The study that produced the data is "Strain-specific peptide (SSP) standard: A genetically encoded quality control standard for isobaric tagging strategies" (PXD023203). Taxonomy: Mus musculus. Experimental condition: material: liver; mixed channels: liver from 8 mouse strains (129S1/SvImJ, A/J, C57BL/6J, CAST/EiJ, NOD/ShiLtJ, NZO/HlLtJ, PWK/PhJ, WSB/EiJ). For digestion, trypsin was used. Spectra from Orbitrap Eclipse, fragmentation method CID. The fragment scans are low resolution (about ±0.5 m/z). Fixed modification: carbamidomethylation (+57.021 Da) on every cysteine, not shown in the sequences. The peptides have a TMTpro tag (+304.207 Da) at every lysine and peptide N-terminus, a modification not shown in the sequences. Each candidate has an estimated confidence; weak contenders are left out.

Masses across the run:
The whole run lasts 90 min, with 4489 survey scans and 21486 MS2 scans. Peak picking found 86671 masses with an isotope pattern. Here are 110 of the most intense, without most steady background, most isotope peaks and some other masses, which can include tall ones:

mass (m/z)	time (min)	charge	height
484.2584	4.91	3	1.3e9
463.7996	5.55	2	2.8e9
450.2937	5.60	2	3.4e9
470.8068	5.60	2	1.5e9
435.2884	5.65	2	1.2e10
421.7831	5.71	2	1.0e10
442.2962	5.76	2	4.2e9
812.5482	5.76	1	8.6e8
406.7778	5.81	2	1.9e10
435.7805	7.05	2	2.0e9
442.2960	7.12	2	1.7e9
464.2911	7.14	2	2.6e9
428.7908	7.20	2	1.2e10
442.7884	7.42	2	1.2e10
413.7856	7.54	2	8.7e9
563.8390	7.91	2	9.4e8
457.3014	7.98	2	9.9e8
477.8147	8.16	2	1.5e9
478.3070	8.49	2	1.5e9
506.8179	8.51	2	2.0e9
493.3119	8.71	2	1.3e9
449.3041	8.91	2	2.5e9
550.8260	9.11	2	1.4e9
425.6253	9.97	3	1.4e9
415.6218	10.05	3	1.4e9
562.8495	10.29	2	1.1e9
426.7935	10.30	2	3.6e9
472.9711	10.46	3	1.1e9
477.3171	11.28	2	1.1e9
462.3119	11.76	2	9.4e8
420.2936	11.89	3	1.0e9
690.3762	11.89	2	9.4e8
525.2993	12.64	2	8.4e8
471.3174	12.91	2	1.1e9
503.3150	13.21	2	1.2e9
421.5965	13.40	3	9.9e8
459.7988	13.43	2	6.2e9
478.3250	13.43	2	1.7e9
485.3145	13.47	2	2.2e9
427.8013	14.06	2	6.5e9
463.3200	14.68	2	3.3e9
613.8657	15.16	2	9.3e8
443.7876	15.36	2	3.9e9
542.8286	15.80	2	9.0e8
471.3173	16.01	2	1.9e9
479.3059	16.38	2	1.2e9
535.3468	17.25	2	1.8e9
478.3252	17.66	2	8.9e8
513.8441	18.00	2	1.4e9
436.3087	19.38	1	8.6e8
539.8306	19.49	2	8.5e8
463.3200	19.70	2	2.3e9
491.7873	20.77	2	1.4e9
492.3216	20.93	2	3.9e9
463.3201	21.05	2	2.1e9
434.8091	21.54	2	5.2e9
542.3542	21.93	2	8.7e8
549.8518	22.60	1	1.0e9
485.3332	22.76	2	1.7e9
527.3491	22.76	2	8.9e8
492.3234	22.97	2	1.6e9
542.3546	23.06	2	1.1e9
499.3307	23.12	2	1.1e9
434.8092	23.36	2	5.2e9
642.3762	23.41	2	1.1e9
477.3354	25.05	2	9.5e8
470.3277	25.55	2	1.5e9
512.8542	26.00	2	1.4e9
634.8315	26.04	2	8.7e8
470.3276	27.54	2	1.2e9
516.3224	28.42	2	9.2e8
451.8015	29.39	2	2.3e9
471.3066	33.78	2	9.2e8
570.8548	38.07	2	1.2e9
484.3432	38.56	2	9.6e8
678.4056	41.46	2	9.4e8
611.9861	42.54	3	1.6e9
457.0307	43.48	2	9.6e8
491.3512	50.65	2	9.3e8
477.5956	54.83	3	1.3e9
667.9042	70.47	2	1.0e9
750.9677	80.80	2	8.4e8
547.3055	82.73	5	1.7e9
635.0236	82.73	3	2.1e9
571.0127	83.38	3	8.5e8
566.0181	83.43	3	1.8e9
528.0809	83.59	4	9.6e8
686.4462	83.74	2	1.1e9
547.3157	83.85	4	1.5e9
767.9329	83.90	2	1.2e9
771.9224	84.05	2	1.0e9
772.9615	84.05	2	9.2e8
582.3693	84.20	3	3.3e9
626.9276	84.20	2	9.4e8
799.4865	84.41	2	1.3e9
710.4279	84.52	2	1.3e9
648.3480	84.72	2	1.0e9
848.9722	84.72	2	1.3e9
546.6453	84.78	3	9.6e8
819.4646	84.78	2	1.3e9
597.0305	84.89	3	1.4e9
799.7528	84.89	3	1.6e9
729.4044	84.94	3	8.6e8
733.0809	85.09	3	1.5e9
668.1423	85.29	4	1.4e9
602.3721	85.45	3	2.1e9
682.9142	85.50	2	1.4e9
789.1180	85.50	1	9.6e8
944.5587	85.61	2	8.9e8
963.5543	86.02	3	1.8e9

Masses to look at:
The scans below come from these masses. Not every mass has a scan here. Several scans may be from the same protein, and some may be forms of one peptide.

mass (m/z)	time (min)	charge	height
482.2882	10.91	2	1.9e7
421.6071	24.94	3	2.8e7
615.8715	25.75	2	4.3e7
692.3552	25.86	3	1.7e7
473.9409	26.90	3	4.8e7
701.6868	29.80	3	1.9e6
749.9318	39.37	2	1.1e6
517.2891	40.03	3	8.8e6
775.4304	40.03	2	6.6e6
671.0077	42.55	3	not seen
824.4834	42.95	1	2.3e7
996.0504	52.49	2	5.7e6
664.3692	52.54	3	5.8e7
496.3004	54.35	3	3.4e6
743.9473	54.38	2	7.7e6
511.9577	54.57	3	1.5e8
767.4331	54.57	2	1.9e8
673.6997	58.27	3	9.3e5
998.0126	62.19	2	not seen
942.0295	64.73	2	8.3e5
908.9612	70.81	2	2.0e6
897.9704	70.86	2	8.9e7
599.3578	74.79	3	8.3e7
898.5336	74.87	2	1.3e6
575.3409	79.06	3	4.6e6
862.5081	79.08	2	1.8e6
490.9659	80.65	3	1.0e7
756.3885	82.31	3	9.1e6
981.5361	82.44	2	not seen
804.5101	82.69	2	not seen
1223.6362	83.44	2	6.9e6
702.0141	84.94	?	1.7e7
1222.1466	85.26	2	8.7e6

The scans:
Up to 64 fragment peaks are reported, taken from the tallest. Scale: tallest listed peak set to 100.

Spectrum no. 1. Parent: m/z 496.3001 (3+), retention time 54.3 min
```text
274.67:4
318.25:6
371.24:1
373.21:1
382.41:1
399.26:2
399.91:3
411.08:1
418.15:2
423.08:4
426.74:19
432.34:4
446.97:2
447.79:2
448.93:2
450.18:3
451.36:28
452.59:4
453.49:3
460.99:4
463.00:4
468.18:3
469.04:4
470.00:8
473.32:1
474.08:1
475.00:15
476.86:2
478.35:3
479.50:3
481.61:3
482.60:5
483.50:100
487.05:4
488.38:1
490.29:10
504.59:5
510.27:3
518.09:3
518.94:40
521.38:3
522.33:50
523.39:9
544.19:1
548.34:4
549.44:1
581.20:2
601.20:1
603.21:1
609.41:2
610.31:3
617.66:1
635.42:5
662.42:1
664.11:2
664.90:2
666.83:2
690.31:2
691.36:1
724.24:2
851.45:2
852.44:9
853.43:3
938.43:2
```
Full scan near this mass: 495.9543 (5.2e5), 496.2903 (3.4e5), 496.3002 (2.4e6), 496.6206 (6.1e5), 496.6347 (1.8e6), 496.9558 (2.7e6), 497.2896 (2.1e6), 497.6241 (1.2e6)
Leading candidate: FTGNQIAK (prob. 99%)
From: Xylulose kinase (Xylb, Q3TNA1)
Fragment ions: 451.36 y1 +K, 522.33 y2 +A, 635.42 y3 +I, 318.25 y3^2+, 610.31 b3 +FTG, 852.44 b5 +NQ, 426.74 b5^2+, 483.50 b6^2+ +I, 518.94 b7^2+ +A, 490.29 parent-H2O^3+, 523.39 y2 13C, 853.43 b5 13C

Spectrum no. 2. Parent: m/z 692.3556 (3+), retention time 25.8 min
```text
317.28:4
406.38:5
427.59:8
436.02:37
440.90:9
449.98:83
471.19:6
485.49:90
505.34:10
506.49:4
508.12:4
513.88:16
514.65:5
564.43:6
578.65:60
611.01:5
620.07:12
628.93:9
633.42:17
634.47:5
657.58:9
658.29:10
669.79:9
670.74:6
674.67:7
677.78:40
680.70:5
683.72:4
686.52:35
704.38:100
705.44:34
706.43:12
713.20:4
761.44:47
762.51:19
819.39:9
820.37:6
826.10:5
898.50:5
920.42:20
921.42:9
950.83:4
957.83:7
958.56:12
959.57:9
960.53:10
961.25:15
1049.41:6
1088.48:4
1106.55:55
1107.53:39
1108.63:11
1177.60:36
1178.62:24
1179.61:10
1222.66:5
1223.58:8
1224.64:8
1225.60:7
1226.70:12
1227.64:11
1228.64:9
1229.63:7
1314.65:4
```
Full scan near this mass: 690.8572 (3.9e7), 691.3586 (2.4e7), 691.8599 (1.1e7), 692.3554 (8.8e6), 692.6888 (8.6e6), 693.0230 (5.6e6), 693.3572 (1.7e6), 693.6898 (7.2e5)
Leading candidate: TVQQHAGETDPVTTMR (prob. 99%)
From: Hydroxyacylglutathione hydrolase, mitochondrial (Hagh, Q99KB8)
Fragment ions: 508.12 y4, 704.38 y6 +PV, 819.39 y7 +D, 920.42 y8 +T, 1049.41 y9 +E, 1106.55 y10 +G, 1177.60 y11 +A, 1314.65 y12 +H, 658.29 y12^2+, 406.38 b1 +T, 505.34 b2 +V, 633.42 b3 +Q, 761.44 b4 +Q, 898.50 b5 +H, 449.98 b5^2+, 485.49 b6^2+ +A, 513.88 b7^2+ +G, 578.65 b8^2+ +E, 628.93 b9^2+ +T, 1088.48 y10-H2O, 620.07 b9-H2O^2+, 826.10 b13-H2O^2+, 506.49 b2 13C, 634.47 b3 13C, 705.44 y6 13C, 762.51 b4 13C, 820.37 y7 13C, 921.42 y8 13C, 1107.53 y10 13C, 1178.62 y11 13C

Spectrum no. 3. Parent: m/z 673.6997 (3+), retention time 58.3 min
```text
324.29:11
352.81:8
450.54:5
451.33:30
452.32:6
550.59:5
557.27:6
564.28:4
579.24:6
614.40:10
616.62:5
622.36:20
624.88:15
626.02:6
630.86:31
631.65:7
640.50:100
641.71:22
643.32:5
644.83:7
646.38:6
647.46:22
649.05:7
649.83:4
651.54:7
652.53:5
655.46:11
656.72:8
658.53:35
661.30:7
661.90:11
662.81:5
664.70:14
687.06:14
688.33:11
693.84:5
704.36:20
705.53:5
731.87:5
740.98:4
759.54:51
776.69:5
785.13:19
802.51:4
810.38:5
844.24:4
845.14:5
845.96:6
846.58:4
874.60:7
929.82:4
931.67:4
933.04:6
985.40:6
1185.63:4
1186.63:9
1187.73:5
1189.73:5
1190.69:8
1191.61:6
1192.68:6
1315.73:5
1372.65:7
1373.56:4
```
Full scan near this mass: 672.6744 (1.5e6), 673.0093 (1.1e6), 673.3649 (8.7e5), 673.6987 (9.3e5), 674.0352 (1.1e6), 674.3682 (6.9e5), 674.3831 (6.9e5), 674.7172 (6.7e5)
Leading candidate: S(+27.99)EPIPESNEGPVK (prob. 80%)
From: Protein disulfide-isomerase A3 (Pdia3, P27773), if the peptide is right
Fragment ions: 451.33 y1 +K, 647.46 y3 +PV, 324.29 y3^2+, 704.36 y4 +G, 352.81 y4^2+, 630.86 y9^2+, 646.38 b3 +S(+27.99)EP, 759.54 b4 +I, 985.40 b6 +PE, 1186.63 b8 +SN, 1315.73 b9 +E, 658.53 b9^2+, 1372.65 b10 +G, 687.06 b10^2+, 785.13 b12^2+ +PV, 452.32 y1 13C, 705.53 y4 13C, 1187.73 b8 13C, 1373.56 b10 13C

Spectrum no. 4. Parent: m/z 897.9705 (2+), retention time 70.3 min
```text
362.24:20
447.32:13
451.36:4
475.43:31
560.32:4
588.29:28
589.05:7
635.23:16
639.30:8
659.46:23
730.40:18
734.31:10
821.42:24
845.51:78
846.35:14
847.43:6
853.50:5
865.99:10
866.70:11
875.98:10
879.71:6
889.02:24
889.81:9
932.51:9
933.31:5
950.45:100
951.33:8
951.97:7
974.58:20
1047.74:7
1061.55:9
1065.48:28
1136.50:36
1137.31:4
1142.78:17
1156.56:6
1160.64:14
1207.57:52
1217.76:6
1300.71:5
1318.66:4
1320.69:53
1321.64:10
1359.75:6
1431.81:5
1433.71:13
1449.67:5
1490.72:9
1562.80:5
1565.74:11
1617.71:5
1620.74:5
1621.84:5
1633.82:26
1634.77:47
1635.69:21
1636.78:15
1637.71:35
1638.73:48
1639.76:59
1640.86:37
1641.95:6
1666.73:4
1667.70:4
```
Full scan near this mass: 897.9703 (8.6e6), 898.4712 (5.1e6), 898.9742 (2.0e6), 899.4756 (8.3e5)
Leading candidate: GILAADESVGTMGNR (prob. 99%)
From: Fructose-bisphosphate aldolase B (Aldob, Q91Y97)
Fragment ions: 635.23 y6, 734.31 y7 +V, 821.42 y8 +S, 950.45 y9 +E, 1065.48 y10 +D, 1136.50 y11 +A, 1207.57 y12 +A, 1320.69 y13 +L, 1433.71 y14 +I, 362.24 b1 +G, 475.43 b2 +I, 588.29 b3 +L, 659.46 b4 +A, 730.40 b5 +A, 845.51 b6 +D, 974.58 b7 +E, 1061.55 b8 +S, 1160.64 b9 +V, 1217.76 b10 +G, 1318.66 b11 +T, 1449.67 b12 +M, 1620.74 b14 +GN, 932.51 y9-H2O, 1142.78 b9-H2O, 1300.71 b11-H2O, 1431.81 b12-H2O, 447.32 a2, 889.02 parent-H2O^2+, 846.35 b6 13C, 933.31 y9-H2O 13C, 951.33 y9 13C, 1137.31 y11 13C, 1321.64 y13 13C, 1621.84 b14 13C

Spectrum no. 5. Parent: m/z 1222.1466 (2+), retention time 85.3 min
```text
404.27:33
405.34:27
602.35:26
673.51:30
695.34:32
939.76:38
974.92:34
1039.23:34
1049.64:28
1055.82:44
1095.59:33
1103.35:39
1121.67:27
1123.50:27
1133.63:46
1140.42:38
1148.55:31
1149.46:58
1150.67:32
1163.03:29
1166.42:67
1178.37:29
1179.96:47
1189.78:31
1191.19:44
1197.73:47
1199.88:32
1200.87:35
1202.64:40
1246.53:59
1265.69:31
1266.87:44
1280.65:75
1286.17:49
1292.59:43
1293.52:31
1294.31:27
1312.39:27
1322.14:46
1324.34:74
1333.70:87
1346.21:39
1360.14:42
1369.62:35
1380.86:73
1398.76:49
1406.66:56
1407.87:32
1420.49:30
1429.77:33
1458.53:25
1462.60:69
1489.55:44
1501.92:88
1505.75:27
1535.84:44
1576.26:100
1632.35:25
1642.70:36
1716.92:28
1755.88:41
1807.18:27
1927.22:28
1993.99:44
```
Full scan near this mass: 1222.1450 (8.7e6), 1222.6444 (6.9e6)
Leading candidate: VVVAENFDDIVNEEDK (prob. 90%)
From: Protein disulfide-isomerase A3 (Pdia3, P27773)
Fragment ions: 695.34 y3 +EDK, 1265.69 y8, 1380.86 y9 +D, 404.27 b1 +V, 602.35 b3 +VV, 673.51 b4 +A, 1178.37 b8, 1406.66 b10 +DI, 1505.75 b11 +V

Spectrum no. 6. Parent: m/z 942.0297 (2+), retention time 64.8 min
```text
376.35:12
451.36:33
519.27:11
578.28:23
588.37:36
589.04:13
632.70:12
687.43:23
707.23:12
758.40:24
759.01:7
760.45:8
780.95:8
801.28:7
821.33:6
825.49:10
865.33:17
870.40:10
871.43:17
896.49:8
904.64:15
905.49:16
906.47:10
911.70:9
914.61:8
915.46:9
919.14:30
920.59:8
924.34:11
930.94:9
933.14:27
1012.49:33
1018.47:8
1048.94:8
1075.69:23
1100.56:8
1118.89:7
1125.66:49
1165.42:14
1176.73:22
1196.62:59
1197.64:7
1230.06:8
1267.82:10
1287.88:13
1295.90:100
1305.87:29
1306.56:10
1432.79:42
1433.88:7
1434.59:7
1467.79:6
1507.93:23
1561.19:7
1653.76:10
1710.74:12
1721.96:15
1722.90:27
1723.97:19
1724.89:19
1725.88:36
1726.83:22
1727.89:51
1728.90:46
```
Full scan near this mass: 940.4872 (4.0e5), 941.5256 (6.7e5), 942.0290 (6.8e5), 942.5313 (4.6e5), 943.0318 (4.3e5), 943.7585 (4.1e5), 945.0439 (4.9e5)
Leading candidate: ASDETGFIAVHK (prob. 99%)
From: Bifunctional epoxide hydrolase 2 (Ephx2, P34914)
Fragment ions: 451.36 y1 +K, 588.37 y2 +H, 687.43 y3 +V, 758.40 y4 +A, 1075.69 y7 +GFI, 1176.73 y8 +T, 589.04 y8^2+, 1305.87 y9 +E, 1507.93 y11 +SD, 376.35 b1 +A, 578.28 b3 +SD, 707.23 b4 +E, 865.33 b6 +TG, 1012.49 b7 +F, 1125.66 b8 +I, 1196.62 b9 +A, 1295.90 b10 +V, 1432.79 b11 +H, 933.14 parent-H2O^2+, 1197.64 b9 13C, 1433.88 b11 13C

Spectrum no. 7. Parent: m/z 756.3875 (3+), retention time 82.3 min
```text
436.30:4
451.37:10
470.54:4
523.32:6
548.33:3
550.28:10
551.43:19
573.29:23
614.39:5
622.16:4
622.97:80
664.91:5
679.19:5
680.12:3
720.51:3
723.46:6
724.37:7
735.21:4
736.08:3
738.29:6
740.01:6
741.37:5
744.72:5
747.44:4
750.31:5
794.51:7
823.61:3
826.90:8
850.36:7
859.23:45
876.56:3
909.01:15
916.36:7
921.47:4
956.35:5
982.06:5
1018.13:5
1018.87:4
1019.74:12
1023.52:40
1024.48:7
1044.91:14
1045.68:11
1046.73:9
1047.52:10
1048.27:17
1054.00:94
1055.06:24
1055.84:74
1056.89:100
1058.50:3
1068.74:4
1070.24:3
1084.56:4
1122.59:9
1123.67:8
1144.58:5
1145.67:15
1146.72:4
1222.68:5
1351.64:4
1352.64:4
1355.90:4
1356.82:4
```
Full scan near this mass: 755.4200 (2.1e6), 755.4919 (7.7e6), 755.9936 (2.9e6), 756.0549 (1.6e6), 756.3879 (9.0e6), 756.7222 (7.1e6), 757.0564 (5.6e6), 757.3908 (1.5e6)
Leading candidate: unknown

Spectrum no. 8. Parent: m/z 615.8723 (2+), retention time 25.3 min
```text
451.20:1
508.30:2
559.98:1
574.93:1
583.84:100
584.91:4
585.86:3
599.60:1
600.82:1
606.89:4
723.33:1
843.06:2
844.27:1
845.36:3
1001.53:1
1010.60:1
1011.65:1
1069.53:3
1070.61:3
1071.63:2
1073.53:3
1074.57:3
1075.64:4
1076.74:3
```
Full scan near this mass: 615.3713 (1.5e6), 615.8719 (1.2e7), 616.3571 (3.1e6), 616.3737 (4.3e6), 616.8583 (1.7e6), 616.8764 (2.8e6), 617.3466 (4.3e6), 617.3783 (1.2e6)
Leading candidate: no confident match

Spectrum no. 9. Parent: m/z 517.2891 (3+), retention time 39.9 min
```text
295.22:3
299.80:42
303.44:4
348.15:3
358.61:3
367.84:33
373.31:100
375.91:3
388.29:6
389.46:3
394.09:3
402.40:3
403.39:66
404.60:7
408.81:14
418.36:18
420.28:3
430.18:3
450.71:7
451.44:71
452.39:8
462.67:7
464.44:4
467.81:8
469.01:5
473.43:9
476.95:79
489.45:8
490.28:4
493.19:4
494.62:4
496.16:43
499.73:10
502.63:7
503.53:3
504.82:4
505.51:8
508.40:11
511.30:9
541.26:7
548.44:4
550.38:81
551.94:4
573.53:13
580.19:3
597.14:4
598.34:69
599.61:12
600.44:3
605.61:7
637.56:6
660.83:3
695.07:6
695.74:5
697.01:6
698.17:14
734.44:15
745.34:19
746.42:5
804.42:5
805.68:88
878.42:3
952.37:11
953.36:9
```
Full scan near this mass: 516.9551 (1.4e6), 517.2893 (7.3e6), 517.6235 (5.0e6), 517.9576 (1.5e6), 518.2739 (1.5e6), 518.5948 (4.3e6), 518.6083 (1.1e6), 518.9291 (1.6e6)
Leading candidate: ATQEAFM(+15.99)K (prob. 99%)
From: Fructose-bisphosphate aldolase B (Aldob, Q91Y97)
Fragment ions: 451.44 y1 +K, 598.34 y2 +M(+15.99), 299.80 y2^2+, 745.34 y3 +F, 373.31 y3^2+, 408.81 y4^2+ +A, 473.43 y5^2+ +E, 734.44 b4, 367.84 b4^2+, 403.39 b5^2+ +A, 952.37 b6 +F, 476.95 b6^2+, 550.38 b7^2+ +M(+15.99), 348.15 a1, 511.30 parent-H2O^3+, 452.39 y1 13C, 746.42 y3 13C

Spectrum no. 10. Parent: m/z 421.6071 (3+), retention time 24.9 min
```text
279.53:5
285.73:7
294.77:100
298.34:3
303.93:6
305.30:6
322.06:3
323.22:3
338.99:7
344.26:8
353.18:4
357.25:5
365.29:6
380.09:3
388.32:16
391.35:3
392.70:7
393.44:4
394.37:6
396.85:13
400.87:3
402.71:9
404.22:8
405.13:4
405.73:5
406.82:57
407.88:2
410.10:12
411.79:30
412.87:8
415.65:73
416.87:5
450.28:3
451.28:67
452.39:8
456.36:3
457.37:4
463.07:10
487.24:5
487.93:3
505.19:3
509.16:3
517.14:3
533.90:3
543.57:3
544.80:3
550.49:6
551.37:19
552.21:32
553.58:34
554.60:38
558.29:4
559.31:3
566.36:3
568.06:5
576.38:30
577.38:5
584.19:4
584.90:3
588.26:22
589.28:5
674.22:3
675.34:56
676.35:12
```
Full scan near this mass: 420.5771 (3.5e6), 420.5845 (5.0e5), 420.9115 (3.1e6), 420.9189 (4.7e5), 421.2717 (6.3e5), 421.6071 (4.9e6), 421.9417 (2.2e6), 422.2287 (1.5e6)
Leading candidate: no confident match

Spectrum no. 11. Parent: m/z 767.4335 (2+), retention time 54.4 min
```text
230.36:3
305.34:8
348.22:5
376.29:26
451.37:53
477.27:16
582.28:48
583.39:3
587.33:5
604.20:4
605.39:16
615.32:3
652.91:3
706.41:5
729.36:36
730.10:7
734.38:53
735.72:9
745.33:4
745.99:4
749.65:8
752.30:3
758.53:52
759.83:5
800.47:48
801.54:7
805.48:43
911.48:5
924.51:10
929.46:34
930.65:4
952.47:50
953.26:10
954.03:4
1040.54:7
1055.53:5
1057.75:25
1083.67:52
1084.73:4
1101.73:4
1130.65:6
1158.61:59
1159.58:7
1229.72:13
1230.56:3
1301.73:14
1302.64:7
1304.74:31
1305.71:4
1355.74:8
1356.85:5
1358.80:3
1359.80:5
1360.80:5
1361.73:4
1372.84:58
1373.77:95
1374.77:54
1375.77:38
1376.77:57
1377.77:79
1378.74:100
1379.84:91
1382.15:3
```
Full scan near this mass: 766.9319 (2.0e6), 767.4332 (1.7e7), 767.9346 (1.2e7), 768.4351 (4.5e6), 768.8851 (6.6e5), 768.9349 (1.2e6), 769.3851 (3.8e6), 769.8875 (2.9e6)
Against scan 9, the neutral mass is about 15.99 Da lighter. The peaks in common include scan 9's b4, b6 and y1. Moved by the same mass: that scan's y2 to 582.28, y3 to 729.36.
Leading candidate: ATQEAFMK (prob. 99%)
From: Fructose-bisphosphate aldolase B (Aldob, Q91Y97)
Fragment ions: 451.37 y1 +K, 582.28 y2 +M, 729.36 y3 +F, 800.47 y4 +A, 929.46 y5 +E, 1057.75 y6 +Q, 1158.61 y7 +T, 376.29 b1 +A, 477.27 b2 +T, 605.39 b3 +Q, 734.38 b4 +E, 805.48 b5 +A, 952.47 b6 +F, 1083.67 b7 +M, 911.48 y5-H2O, 1040.54 y6-NH3, 587.33 b3-H2O, 348.22 a1, 706.41 a4, 924.51 a6, 1055.53 a7, 758.53 parent-H2O^2+, 583.39 y2 13C, 801.54 y4 13C, 930.65 y5 13C, 1084.73 b7 13C, 1159.58 y7 13C

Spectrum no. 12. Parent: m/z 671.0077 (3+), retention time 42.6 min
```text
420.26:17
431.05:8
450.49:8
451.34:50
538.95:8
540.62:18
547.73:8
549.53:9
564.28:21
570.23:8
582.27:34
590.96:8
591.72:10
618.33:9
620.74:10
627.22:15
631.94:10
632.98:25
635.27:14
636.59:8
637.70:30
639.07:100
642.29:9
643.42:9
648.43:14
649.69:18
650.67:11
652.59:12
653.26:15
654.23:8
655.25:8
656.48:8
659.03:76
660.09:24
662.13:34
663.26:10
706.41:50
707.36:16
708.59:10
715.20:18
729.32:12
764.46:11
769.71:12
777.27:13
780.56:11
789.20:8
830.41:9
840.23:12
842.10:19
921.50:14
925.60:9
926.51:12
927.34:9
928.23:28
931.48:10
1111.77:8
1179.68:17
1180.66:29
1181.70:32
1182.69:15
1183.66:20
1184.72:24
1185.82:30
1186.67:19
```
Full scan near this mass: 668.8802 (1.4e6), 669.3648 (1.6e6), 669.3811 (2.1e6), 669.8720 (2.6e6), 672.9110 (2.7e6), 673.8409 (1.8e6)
Leading candidate: ENPSANYTTM(+15.99)MK (prob. 85%)
From: Sulfotransferase 1 family member D1 (Sult1d1, Q3UZZ6)
Fragment ions: 451.34 y1 +K, 582.27 y2 +M, 729.32 y3 +M(+15.99), 830.41 y4 +T, 931.48 y5 +T, 547.73 y6^2+ +Y, 1181.70 b8, 706.41 b10-H2O^2+, 1182.69 b8 13C

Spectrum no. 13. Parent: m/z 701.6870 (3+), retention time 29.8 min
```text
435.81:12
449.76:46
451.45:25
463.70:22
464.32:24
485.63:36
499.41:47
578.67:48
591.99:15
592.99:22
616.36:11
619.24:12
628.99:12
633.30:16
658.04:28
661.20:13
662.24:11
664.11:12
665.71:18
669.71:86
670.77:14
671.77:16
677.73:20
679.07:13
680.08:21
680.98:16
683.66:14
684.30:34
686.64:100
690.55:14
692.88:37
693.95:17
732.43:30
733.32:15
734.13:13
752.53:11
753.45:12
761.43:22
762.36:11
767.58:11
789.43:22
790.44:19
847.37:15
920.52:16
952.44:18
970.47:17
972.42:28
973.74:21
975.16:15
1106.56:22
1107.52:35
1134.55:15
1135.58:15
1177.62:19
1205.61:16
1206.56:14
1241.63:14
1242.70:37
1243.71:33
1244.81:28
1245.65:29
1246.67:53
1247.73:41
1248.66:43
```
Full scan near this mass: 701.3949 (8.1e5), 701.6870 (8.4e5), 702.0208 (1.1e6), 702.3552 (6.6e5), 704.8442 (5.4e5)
Leading candidate: TVQQHAGETDPVT(+27.99)TMR (prob. 20%); else TVQQHAGETDPVTT(+27.99)MR (prob. 20%)
From: Hydroxyacylglutathione hydrolase, mitochondrial (Hagh, Q99KB8), if the peptide is right
Fragment ions for the leading candidate: 732.43 y6, 847.37 y7 +D, 1134.55 y10 +GET, 1205.61 y11 +A, 671.77 y12^2+ +H, 633.30 b3 +TVQ, 761.43 b4 +Q, 449.76 b5^2+ +H, 485.63 b6^2+ +A, 578.67 b8^2+ +GE, 628.99 b9^2+ +T, 686.64 b10^2+ +D, 616.36 b3-NH3, 952.44 b6-NH3, 733.32 y6 13C, 762.36 b4 13C, 1206.56 y11 13C

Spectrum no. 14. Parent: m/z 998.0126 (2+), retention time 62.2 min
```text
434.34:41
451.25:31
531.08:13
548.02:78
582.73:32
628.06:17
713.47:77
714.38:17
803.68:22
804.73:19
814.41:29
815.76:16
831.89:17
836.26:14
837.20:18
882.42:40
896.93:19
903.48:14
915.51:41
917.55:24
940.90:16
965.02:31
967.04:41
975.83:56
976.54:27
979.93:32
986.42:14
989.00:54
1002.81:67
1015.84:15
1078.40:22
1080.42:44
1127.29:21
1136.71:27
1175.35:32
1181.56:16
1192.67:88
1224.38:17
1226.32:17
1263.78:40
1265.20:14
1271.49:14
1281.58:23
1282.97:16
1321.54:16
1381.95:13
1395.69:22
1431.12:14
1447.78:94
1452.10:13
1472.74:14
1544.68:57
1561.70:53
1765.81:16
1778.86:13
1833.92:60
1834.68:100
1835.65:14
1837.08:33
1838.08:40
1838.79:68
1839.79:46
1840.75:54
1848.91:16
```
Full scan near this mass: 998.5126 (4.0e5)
Compared with scan 12, the neutral mass is about 15.99 Da lighter. The peaks in common include scan 12's b8 and y1. Shifted by that mass: that scan's y3 to 713.47, y4 to 814.41, y5 to 915.51.
Leading candidate: ENPSANYTTMMK (prob. 99%)
From: Sulfotransferase 1 family member D1 (Sult1d1, Q3UZZ6)
Fragment ions: 451.25 y1 +K, 713.47 y3 +MM, 814.41 y4 +T, 915.51 y5 +T, 1078.40 y6 +Y, 1192.67 y7 +N, 1263.78 y8 +A, 1447.78 y10 +PS, 1561.70 y11 +N, 434.34 b1 +E, 803.68 b5, 917.55 b6 +N, 1080.42 b7 +Y, 1181.56 b8 +T, 1544.68 b11 +TMM, 1395.69 b10-H2O, 531.08 y6-H2O^2+ or b2-NH3, 989.00 parent-H2O^2+

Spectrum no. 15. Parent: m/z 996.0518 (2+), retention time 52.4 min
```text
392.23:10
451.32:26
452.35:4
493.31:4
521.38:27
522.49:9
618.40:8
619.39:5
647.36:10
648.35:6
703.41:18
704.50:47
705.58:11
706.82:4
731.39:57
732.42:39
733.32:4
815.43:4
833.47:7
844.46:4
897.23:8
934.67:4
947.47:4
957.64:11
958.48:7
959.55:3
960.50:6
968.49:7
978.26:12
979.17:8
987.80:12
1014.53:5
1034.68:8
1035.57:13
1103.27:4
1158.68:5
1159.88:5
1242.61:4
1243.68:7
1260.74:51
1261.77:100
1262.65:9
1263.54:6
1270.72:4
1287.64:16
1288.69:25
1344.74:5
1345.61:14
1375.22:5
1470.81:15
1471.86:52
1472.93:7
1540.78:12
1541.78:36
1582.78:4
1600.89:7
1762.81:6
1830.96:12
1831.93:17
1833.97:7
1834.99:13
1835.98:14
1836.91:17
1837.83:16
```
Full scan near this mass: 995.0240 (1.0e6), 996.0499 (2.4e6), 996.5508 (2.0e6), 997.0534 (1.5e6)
Leading candidate: SEPIPESNEGPVK (prob. 99%)
From: Protein disulfide-isomerase A3 (Pdia3, P27773)
Fragment ions: 451.32 y1 +K, 647.36 y3 +PV, 704.50 y4 +G, 833.47 y5 +E, 947.47 y6 +N, 1034.68 y7 +S, 1260.74 y9 +PE, 1470.81 y11 +PI, 392.23 b1 +S, 521.38 b2 +E, 618.40 b3 +P, 731.39 b4 +I, 957.64 b6 +PE, 1158.68 b8 +SN, 1287.64 b9 +E, 1344.74 b10 +G, 1540.78 b12 +PV, 815.43 y5-H2O, 1242.61 y9-H2O, 1243.68 y9-NH3, 1582.78 y12-NH3, 1270.72 b9-NH3, 493.31 a2, 703.41 a4, 987.80 parent-NH3^2+, 452.35 y1 13C, 522.49 b2 13C, 705.58 y4 13C, 958.48 b6 13C, 1159.88 b8 13C

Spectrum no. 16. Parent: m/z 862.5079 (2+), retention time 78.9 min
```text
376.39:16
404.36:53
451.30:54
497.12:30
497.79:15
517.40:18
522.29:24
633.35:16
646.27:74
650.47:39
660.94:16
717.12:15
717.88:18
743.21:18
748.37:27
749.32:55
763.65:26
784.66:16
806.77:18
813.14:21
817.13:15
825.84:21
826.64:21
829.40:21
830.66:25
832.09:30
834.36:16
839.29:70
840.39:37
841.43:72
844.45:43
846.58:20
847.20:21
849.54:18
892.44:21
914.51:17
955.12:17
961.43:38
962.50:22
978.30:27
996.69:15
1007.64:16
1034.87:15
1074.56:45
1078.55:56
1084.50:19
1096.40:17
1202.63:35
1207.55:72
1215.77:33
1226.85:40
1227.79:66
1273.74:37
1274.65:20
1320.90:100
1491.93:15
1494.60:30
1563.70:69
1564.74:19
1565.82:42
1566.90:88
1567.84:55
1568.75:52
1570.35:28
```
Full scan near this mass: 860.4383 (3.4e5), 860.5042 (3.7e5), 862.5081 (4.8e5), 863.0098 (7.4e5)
Leading candidate: VIEAS(+27.99)EIQAK (prob. 90%)
From: Selenium-binding protein 2 (Selenbp2, Q63836) (or a close relative)
Fragment ions: 451.30 y1 +K, 522.29 y2 +A, 650.47 y3 +Q, 763.65 y4 +I, 892.44 y5 +E, 1007.64 y6 +S(+27.99), 1078.55 y7 +A, 1207.55 y8 +E, 1320.90 y9 +I, 660.94 y9^2+, 404.36 b1 +V, 517.40 b2 +I, 646.27 b3 +E, 961.43 b6 +AS(+27.99)E, 1074.56 b7 +I, 1202.63 b8 +Q, 1273.74 b9 +A, 633.35 y3-NH3, 376.39 a1, 962.50 b6 13C, 1274.65 b9 13C

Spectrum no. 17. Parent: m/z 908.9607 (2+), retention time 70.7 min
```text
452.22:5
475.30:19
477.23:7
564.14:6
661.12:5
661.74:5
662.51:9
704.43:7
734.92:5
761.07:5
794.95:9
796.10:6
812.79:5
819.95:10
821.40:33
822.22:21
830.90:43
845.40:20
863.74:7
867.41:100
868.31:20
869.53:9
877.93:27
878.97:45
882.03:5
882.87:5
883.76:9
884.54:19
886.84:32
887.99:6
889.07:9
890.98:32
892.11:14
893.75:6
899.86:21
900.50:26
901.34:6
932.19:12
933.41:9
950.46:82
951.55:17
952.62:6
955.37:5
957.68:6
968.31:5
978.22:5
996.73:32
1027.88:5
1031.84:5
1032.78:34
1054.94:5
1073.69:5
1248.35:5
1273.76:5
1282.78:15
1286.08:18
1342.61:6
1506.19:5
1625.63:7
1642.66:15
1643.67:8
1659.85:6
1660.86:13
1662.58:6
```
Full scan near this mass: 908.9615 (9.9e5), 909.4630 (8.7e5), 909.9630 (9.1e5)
Leading candidate: GILAADESVGTMGNR plus a sodium ion in place of a proton (+21.982 Da), site not determined (prob. 40%)
From: Fructose-bisphosphate aldolase B (Aldob, Q91Y97), if the peptide is right
Fragment ions: 477.23 y4, 821.40 y8, 950.46 y9 +E, 1342.61 y13, 475.30 b2 +GI, 867.41 b6, 996.73 b7 +E, 1642.66 b14, 1625.63 b14-NH3, 899.86 parent-H2O^2+, 822.22 y8 13C, 868.31 b6 13C, 951.55 y9 13C, 1643.67 b14 13C

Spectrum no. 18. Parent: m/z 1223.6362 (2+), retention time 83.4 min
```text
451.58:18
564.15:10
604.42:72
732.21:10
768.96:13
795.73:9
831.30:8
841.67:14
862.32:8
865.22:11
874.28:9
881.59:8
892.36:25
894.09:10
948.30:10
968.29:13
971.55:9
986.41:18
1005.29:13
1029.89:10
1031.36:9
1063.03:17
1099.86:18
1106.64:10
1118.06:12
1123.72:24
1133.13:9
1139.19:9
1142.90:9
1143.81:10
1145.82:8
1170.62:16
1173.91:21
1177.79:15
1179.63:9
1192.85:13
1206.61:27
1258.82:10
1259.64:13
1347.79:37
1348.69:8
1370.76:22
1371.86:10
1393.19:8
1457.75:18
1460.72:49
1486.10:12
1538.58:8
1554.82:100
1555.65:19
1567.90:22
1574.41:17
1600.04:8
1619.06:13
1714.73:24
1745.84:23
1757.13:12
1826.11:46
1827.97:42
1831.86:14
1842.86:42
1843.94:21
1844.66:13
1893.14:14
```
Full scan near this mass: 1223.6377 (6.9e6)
Leading candidate: IADQCPSSLAIQENANALAR (prob. 90%)
From: Fructose-bisphosphate aldolase B (Aldob, Q91Y97)
Fragment ions: 986.41 y9, 1170.62 y11 +AI, 1370.76 y13 +SL, 1457.75 y14 +S, 1554.82 y15 +P, 1714.73 y16 +C, 1842.86 y17 +Q, 604.42 b3 +IAD, 732.21 b4 +Q, 892.36 b5 +C, 1347.79 b10, 1460.72 b11 +I, 1831.86 b14 +QEN, 874.28 b5-H2O, 971.55 b6-H2O, 1258.82 b9-H2O, 1259.64 b9-NH3, 1348.69 b10 13C, 1371.86 y13 13C, 1555.65 y15 13C, 1843.94 y17 13C

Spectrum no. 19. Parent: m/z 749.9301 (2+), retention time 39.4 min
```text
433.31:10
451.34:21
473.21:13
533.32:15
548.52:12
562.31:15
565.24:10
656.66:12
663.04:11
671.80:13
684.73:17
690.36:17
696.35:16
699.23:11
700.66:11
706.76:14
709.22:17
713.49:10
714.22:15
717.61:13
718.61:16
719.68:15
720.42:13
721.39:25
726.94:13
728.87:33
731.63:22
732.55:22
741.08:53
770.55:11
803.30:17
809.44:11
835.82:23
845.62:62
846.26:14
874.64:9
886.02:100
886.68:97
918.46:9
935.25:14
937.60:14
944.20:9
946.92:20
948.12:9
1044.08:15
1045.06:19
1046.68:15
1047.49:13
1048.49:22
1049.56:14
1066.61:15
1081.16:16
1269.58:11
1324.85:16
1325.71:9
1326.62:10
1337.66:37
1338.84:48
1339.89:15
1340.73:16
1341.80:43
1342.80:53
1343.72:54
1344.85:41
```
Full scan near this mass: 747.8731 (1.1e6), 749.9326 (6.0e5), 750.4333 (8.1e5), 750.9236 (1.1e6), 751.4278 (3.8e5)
Leading candidate: QEQLMNK (prob. 90%)
From: Small ribosomal subunit protein uS15m (Mrps15, Q9DC71)
Fragment ions: 451.34 y1 +K, 565.24 y2 +N, 696.35 y3 +M, 809.44 y4 +L, 937.60 y5 +Q, 1066.61 y6 +E, 562.31 b2 +QE, 690.36 b3 +Q, 803.30 b4 +L, 1048.49 b6 +MN, 433.31 b1 or y1-H2O, 741.08 parent-H2O^2+, 1049.56 b6 13C

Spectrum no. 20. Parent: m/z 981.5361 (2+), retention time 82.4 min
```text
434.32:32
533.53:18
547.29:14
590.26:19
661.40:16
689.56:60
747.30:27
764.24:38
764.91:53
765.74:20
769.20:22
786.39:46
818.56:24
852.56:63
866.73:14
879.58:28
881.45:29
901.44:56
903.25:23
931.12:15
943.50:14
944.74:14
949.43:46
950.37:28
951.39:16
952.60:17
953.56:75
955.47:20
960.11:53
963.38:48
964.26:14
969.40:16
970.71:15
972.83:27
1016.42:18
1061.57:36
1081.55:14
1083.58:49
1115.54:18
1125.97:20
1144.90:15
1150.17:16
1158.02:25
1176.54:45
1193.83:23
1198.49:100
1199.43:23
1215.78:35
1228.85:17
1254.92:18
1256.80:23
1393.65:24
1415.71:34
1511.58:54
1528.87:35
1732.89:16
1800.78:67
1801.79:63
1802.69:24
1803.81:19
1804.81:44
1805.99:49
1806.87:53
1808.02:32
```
Leading candidate: ELAEAQDDSILK with a sodium ion in place of a proton (+21.982 Da); the site is not settled (prob. 90%)
From: ATP synthase F(0) complex subunit e, mitochondrial (Atp5me, Q06185)
Fragment ions: 901.44 y5, 1016.42 y6 +D, 1215.78 y8 +AQ, 1415.71 y10 +AE, 1528.87 y11 +L, 764.91 y11^2+, 434.32 b1 +E, 547.29 b2 +L, 747.30 b4 +AE, 818.56 b5 +A, 1061.57 b7 +QD, 1198.49 b8 +D(+21.98), 1511.58 b11 +SIL, 590.26 a3, 972.83 parent-H2O^2+, 1199.43 b8 13C

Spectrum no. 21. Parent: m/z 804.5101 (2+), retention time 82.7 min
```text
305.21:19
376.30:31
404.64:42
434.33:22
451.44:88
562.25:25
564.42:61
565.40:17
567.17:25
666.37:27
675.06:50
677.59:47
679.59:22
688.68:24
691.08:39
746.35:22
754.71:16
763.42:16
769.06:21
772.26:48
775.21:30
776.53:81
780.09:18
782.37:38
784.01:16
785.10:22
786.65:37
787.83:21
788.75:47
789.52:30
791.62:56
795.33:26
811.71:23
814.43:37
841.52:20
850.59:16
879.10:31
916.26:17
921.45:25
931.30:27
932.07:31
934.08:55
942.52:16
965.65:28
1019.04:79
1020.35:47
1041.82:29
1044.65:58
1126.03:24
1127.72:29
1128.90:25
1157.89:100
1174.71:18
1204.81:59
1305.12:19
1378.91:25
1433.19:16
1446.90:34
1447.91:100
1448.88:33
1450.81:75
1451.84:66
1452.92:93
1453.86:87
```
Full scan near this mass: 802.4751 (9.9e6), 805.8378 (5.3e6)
Leading candidate: VYVQHLLK (prob. 99%)
From: NADPH--cytochrome P450 reductase (Por, P37040)
Fragment ions: 451.44 y1 +K, 564.42 y2 +L, 677.59 y3 +L, 814.43 y4 +H, 942.52 y5 +Q, 1041.82 y6 +V, 1204.81 y7 +Y, 567.17 b2 +VY, 666.37 b3 +V, 1044.65 b6 +QHL, 1157.89 b7 +L, 434.33 y1-NH3, 776.53 b4-H2O, 376.30 a1, 565.40 y2 13C

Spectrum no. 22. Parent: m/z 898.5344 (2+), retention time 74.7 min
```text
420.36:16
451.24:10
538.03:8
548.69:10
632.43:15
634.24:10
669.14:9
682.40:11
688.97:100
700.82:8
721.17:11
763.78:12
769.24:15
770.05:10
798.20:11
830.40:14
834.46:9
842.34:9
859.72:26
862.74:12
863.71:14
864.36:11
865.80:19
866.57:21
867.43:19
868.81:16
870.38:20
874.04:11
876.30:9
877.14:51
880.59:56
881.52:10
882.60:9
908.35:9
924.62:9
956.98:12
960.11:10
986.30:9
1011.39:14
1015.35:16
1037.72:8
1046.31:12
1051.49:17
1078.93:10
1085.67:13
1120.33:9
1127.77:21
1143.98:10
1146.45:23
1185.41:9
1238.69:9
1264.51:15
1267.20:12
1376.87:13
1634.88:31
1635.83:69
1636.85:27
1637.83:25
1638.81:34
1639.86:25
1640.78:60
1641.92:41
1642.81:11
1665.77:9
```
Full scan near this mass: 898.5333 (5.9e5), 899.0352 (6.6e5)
Leading candidate: DIVLRPEMSK (prob. 95%)
From: Bifunctional epoxide hydrolase 2 (Ephx2, P34914)
Fragment ions: 451.24 y1 +K, 1051.49 y6, 1376.87 y9 +IVL, 688.97 y9^2+, 420.36 b1 +D, 632.43 b3 +IV, 1127.77 b7

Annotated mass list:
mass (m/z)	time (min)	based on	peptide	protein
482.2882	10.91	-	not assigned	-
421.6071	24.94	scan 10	not assigned	-
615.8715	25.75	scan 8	not assigned	-
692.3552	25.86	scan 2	TVQQHAGETDPVTTMR	Hagh
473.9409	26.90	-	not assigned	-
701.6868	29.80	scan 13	TVQQHAGETDPVT(+27.99)TMR (only a guess)	Hagh, if the peptide is right
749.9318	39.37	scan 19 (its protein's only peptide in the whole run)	QEQLMNK	Mrps15 (rests on one peptide)
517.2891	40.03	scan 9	ATQEAFM(+15.99)K	Aldob
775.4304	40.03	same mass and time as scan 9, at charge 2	ATQEAFM(+15.99)K	Aldob
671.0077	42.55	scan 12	ENPSANYTTM(+15.99)MK	Sult1d1
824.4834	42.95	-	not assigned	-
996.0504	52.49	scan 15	SEPIPESNEGPVK	Pdia3
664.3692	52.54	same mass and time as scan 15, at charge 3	SEPIPESNEGPVK	Pdia3
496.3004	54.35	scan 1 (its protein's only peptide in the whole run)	FTGNQIAK	Xylb (rests on one peptide)
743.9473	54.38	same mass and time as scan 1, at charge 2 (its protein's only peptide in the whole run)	FTGNQIAK	Xylb (rests on one peptide)
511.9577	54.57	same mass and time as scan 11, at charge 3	ATQEAFMK	Aldob
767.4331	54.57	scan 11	ATQEAFMK	Aldob
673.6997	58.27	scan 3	S(+27.99)EPIPESNEGPVK (uncertain)	Pdia3, if the peptide is right
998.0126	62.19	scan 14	ENPSANYTTMMK	Sult1d1
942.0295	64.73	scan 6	ASDETGFIAVHK	Ephx2
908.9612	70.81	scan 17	GILAADESVGTMGNR with a sodium ion in place of a proton (+21.982 Da); the site is not settled (only a guess)	Aldob, if the peptide is right
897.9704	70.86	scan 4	GILAADESVGTMGNR	Aldob
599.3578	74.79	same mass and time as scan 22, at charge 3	DIVLRPEMSK	Ephx2
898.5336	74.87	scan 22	DIVLRPEMSK	Ephx2
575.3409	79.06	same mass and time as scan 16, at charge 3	VIEAS(+27.99)EIQAK	Selenbp2 (or a close relative)
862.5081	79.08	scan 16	VIEAS(+27.99)EIQAK	Selenbp2 (or a close relative)
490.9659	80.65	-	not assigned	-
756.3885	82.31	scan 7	not assigned	-
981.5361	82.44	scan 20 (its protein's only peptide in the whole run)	ELAEAQDDSILK with a sodium ion in place of a proton (+21.982 Da) (unlocalised)	Atp5me (rests on one peptide)
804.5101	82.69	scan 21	VYVQHLLK	Por
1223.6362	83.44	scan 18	IADQCPSSLAIQENANALAR	Aldob
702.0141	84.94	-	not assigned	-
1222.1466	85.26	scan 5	VVVAENFDDIVNEEDK	Pdia3

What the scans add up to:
- Scans 4, 9, 11 and 18: 3 peptides of Fructose-bisphosphate aldolase B (Aldob, Q91Y97). These scans cover residues 29-43, 154-173 and 323-330 of its 364 residues. Scan 17 may belong here too.
- Scans 5 and 15: 2 peptides of Protein disulfide-isomerase A3 (Pdia3, P27773). These scans cover residues 367-395 of its 505 residues. Scan 3 may belong here too.
- Scans 6 and 22: 2 peptides of Bifunctional epoxide hydrolase 2 (Ephx2, P34914). These scans cover residues 409-420 and 495-504 of its 554 residues.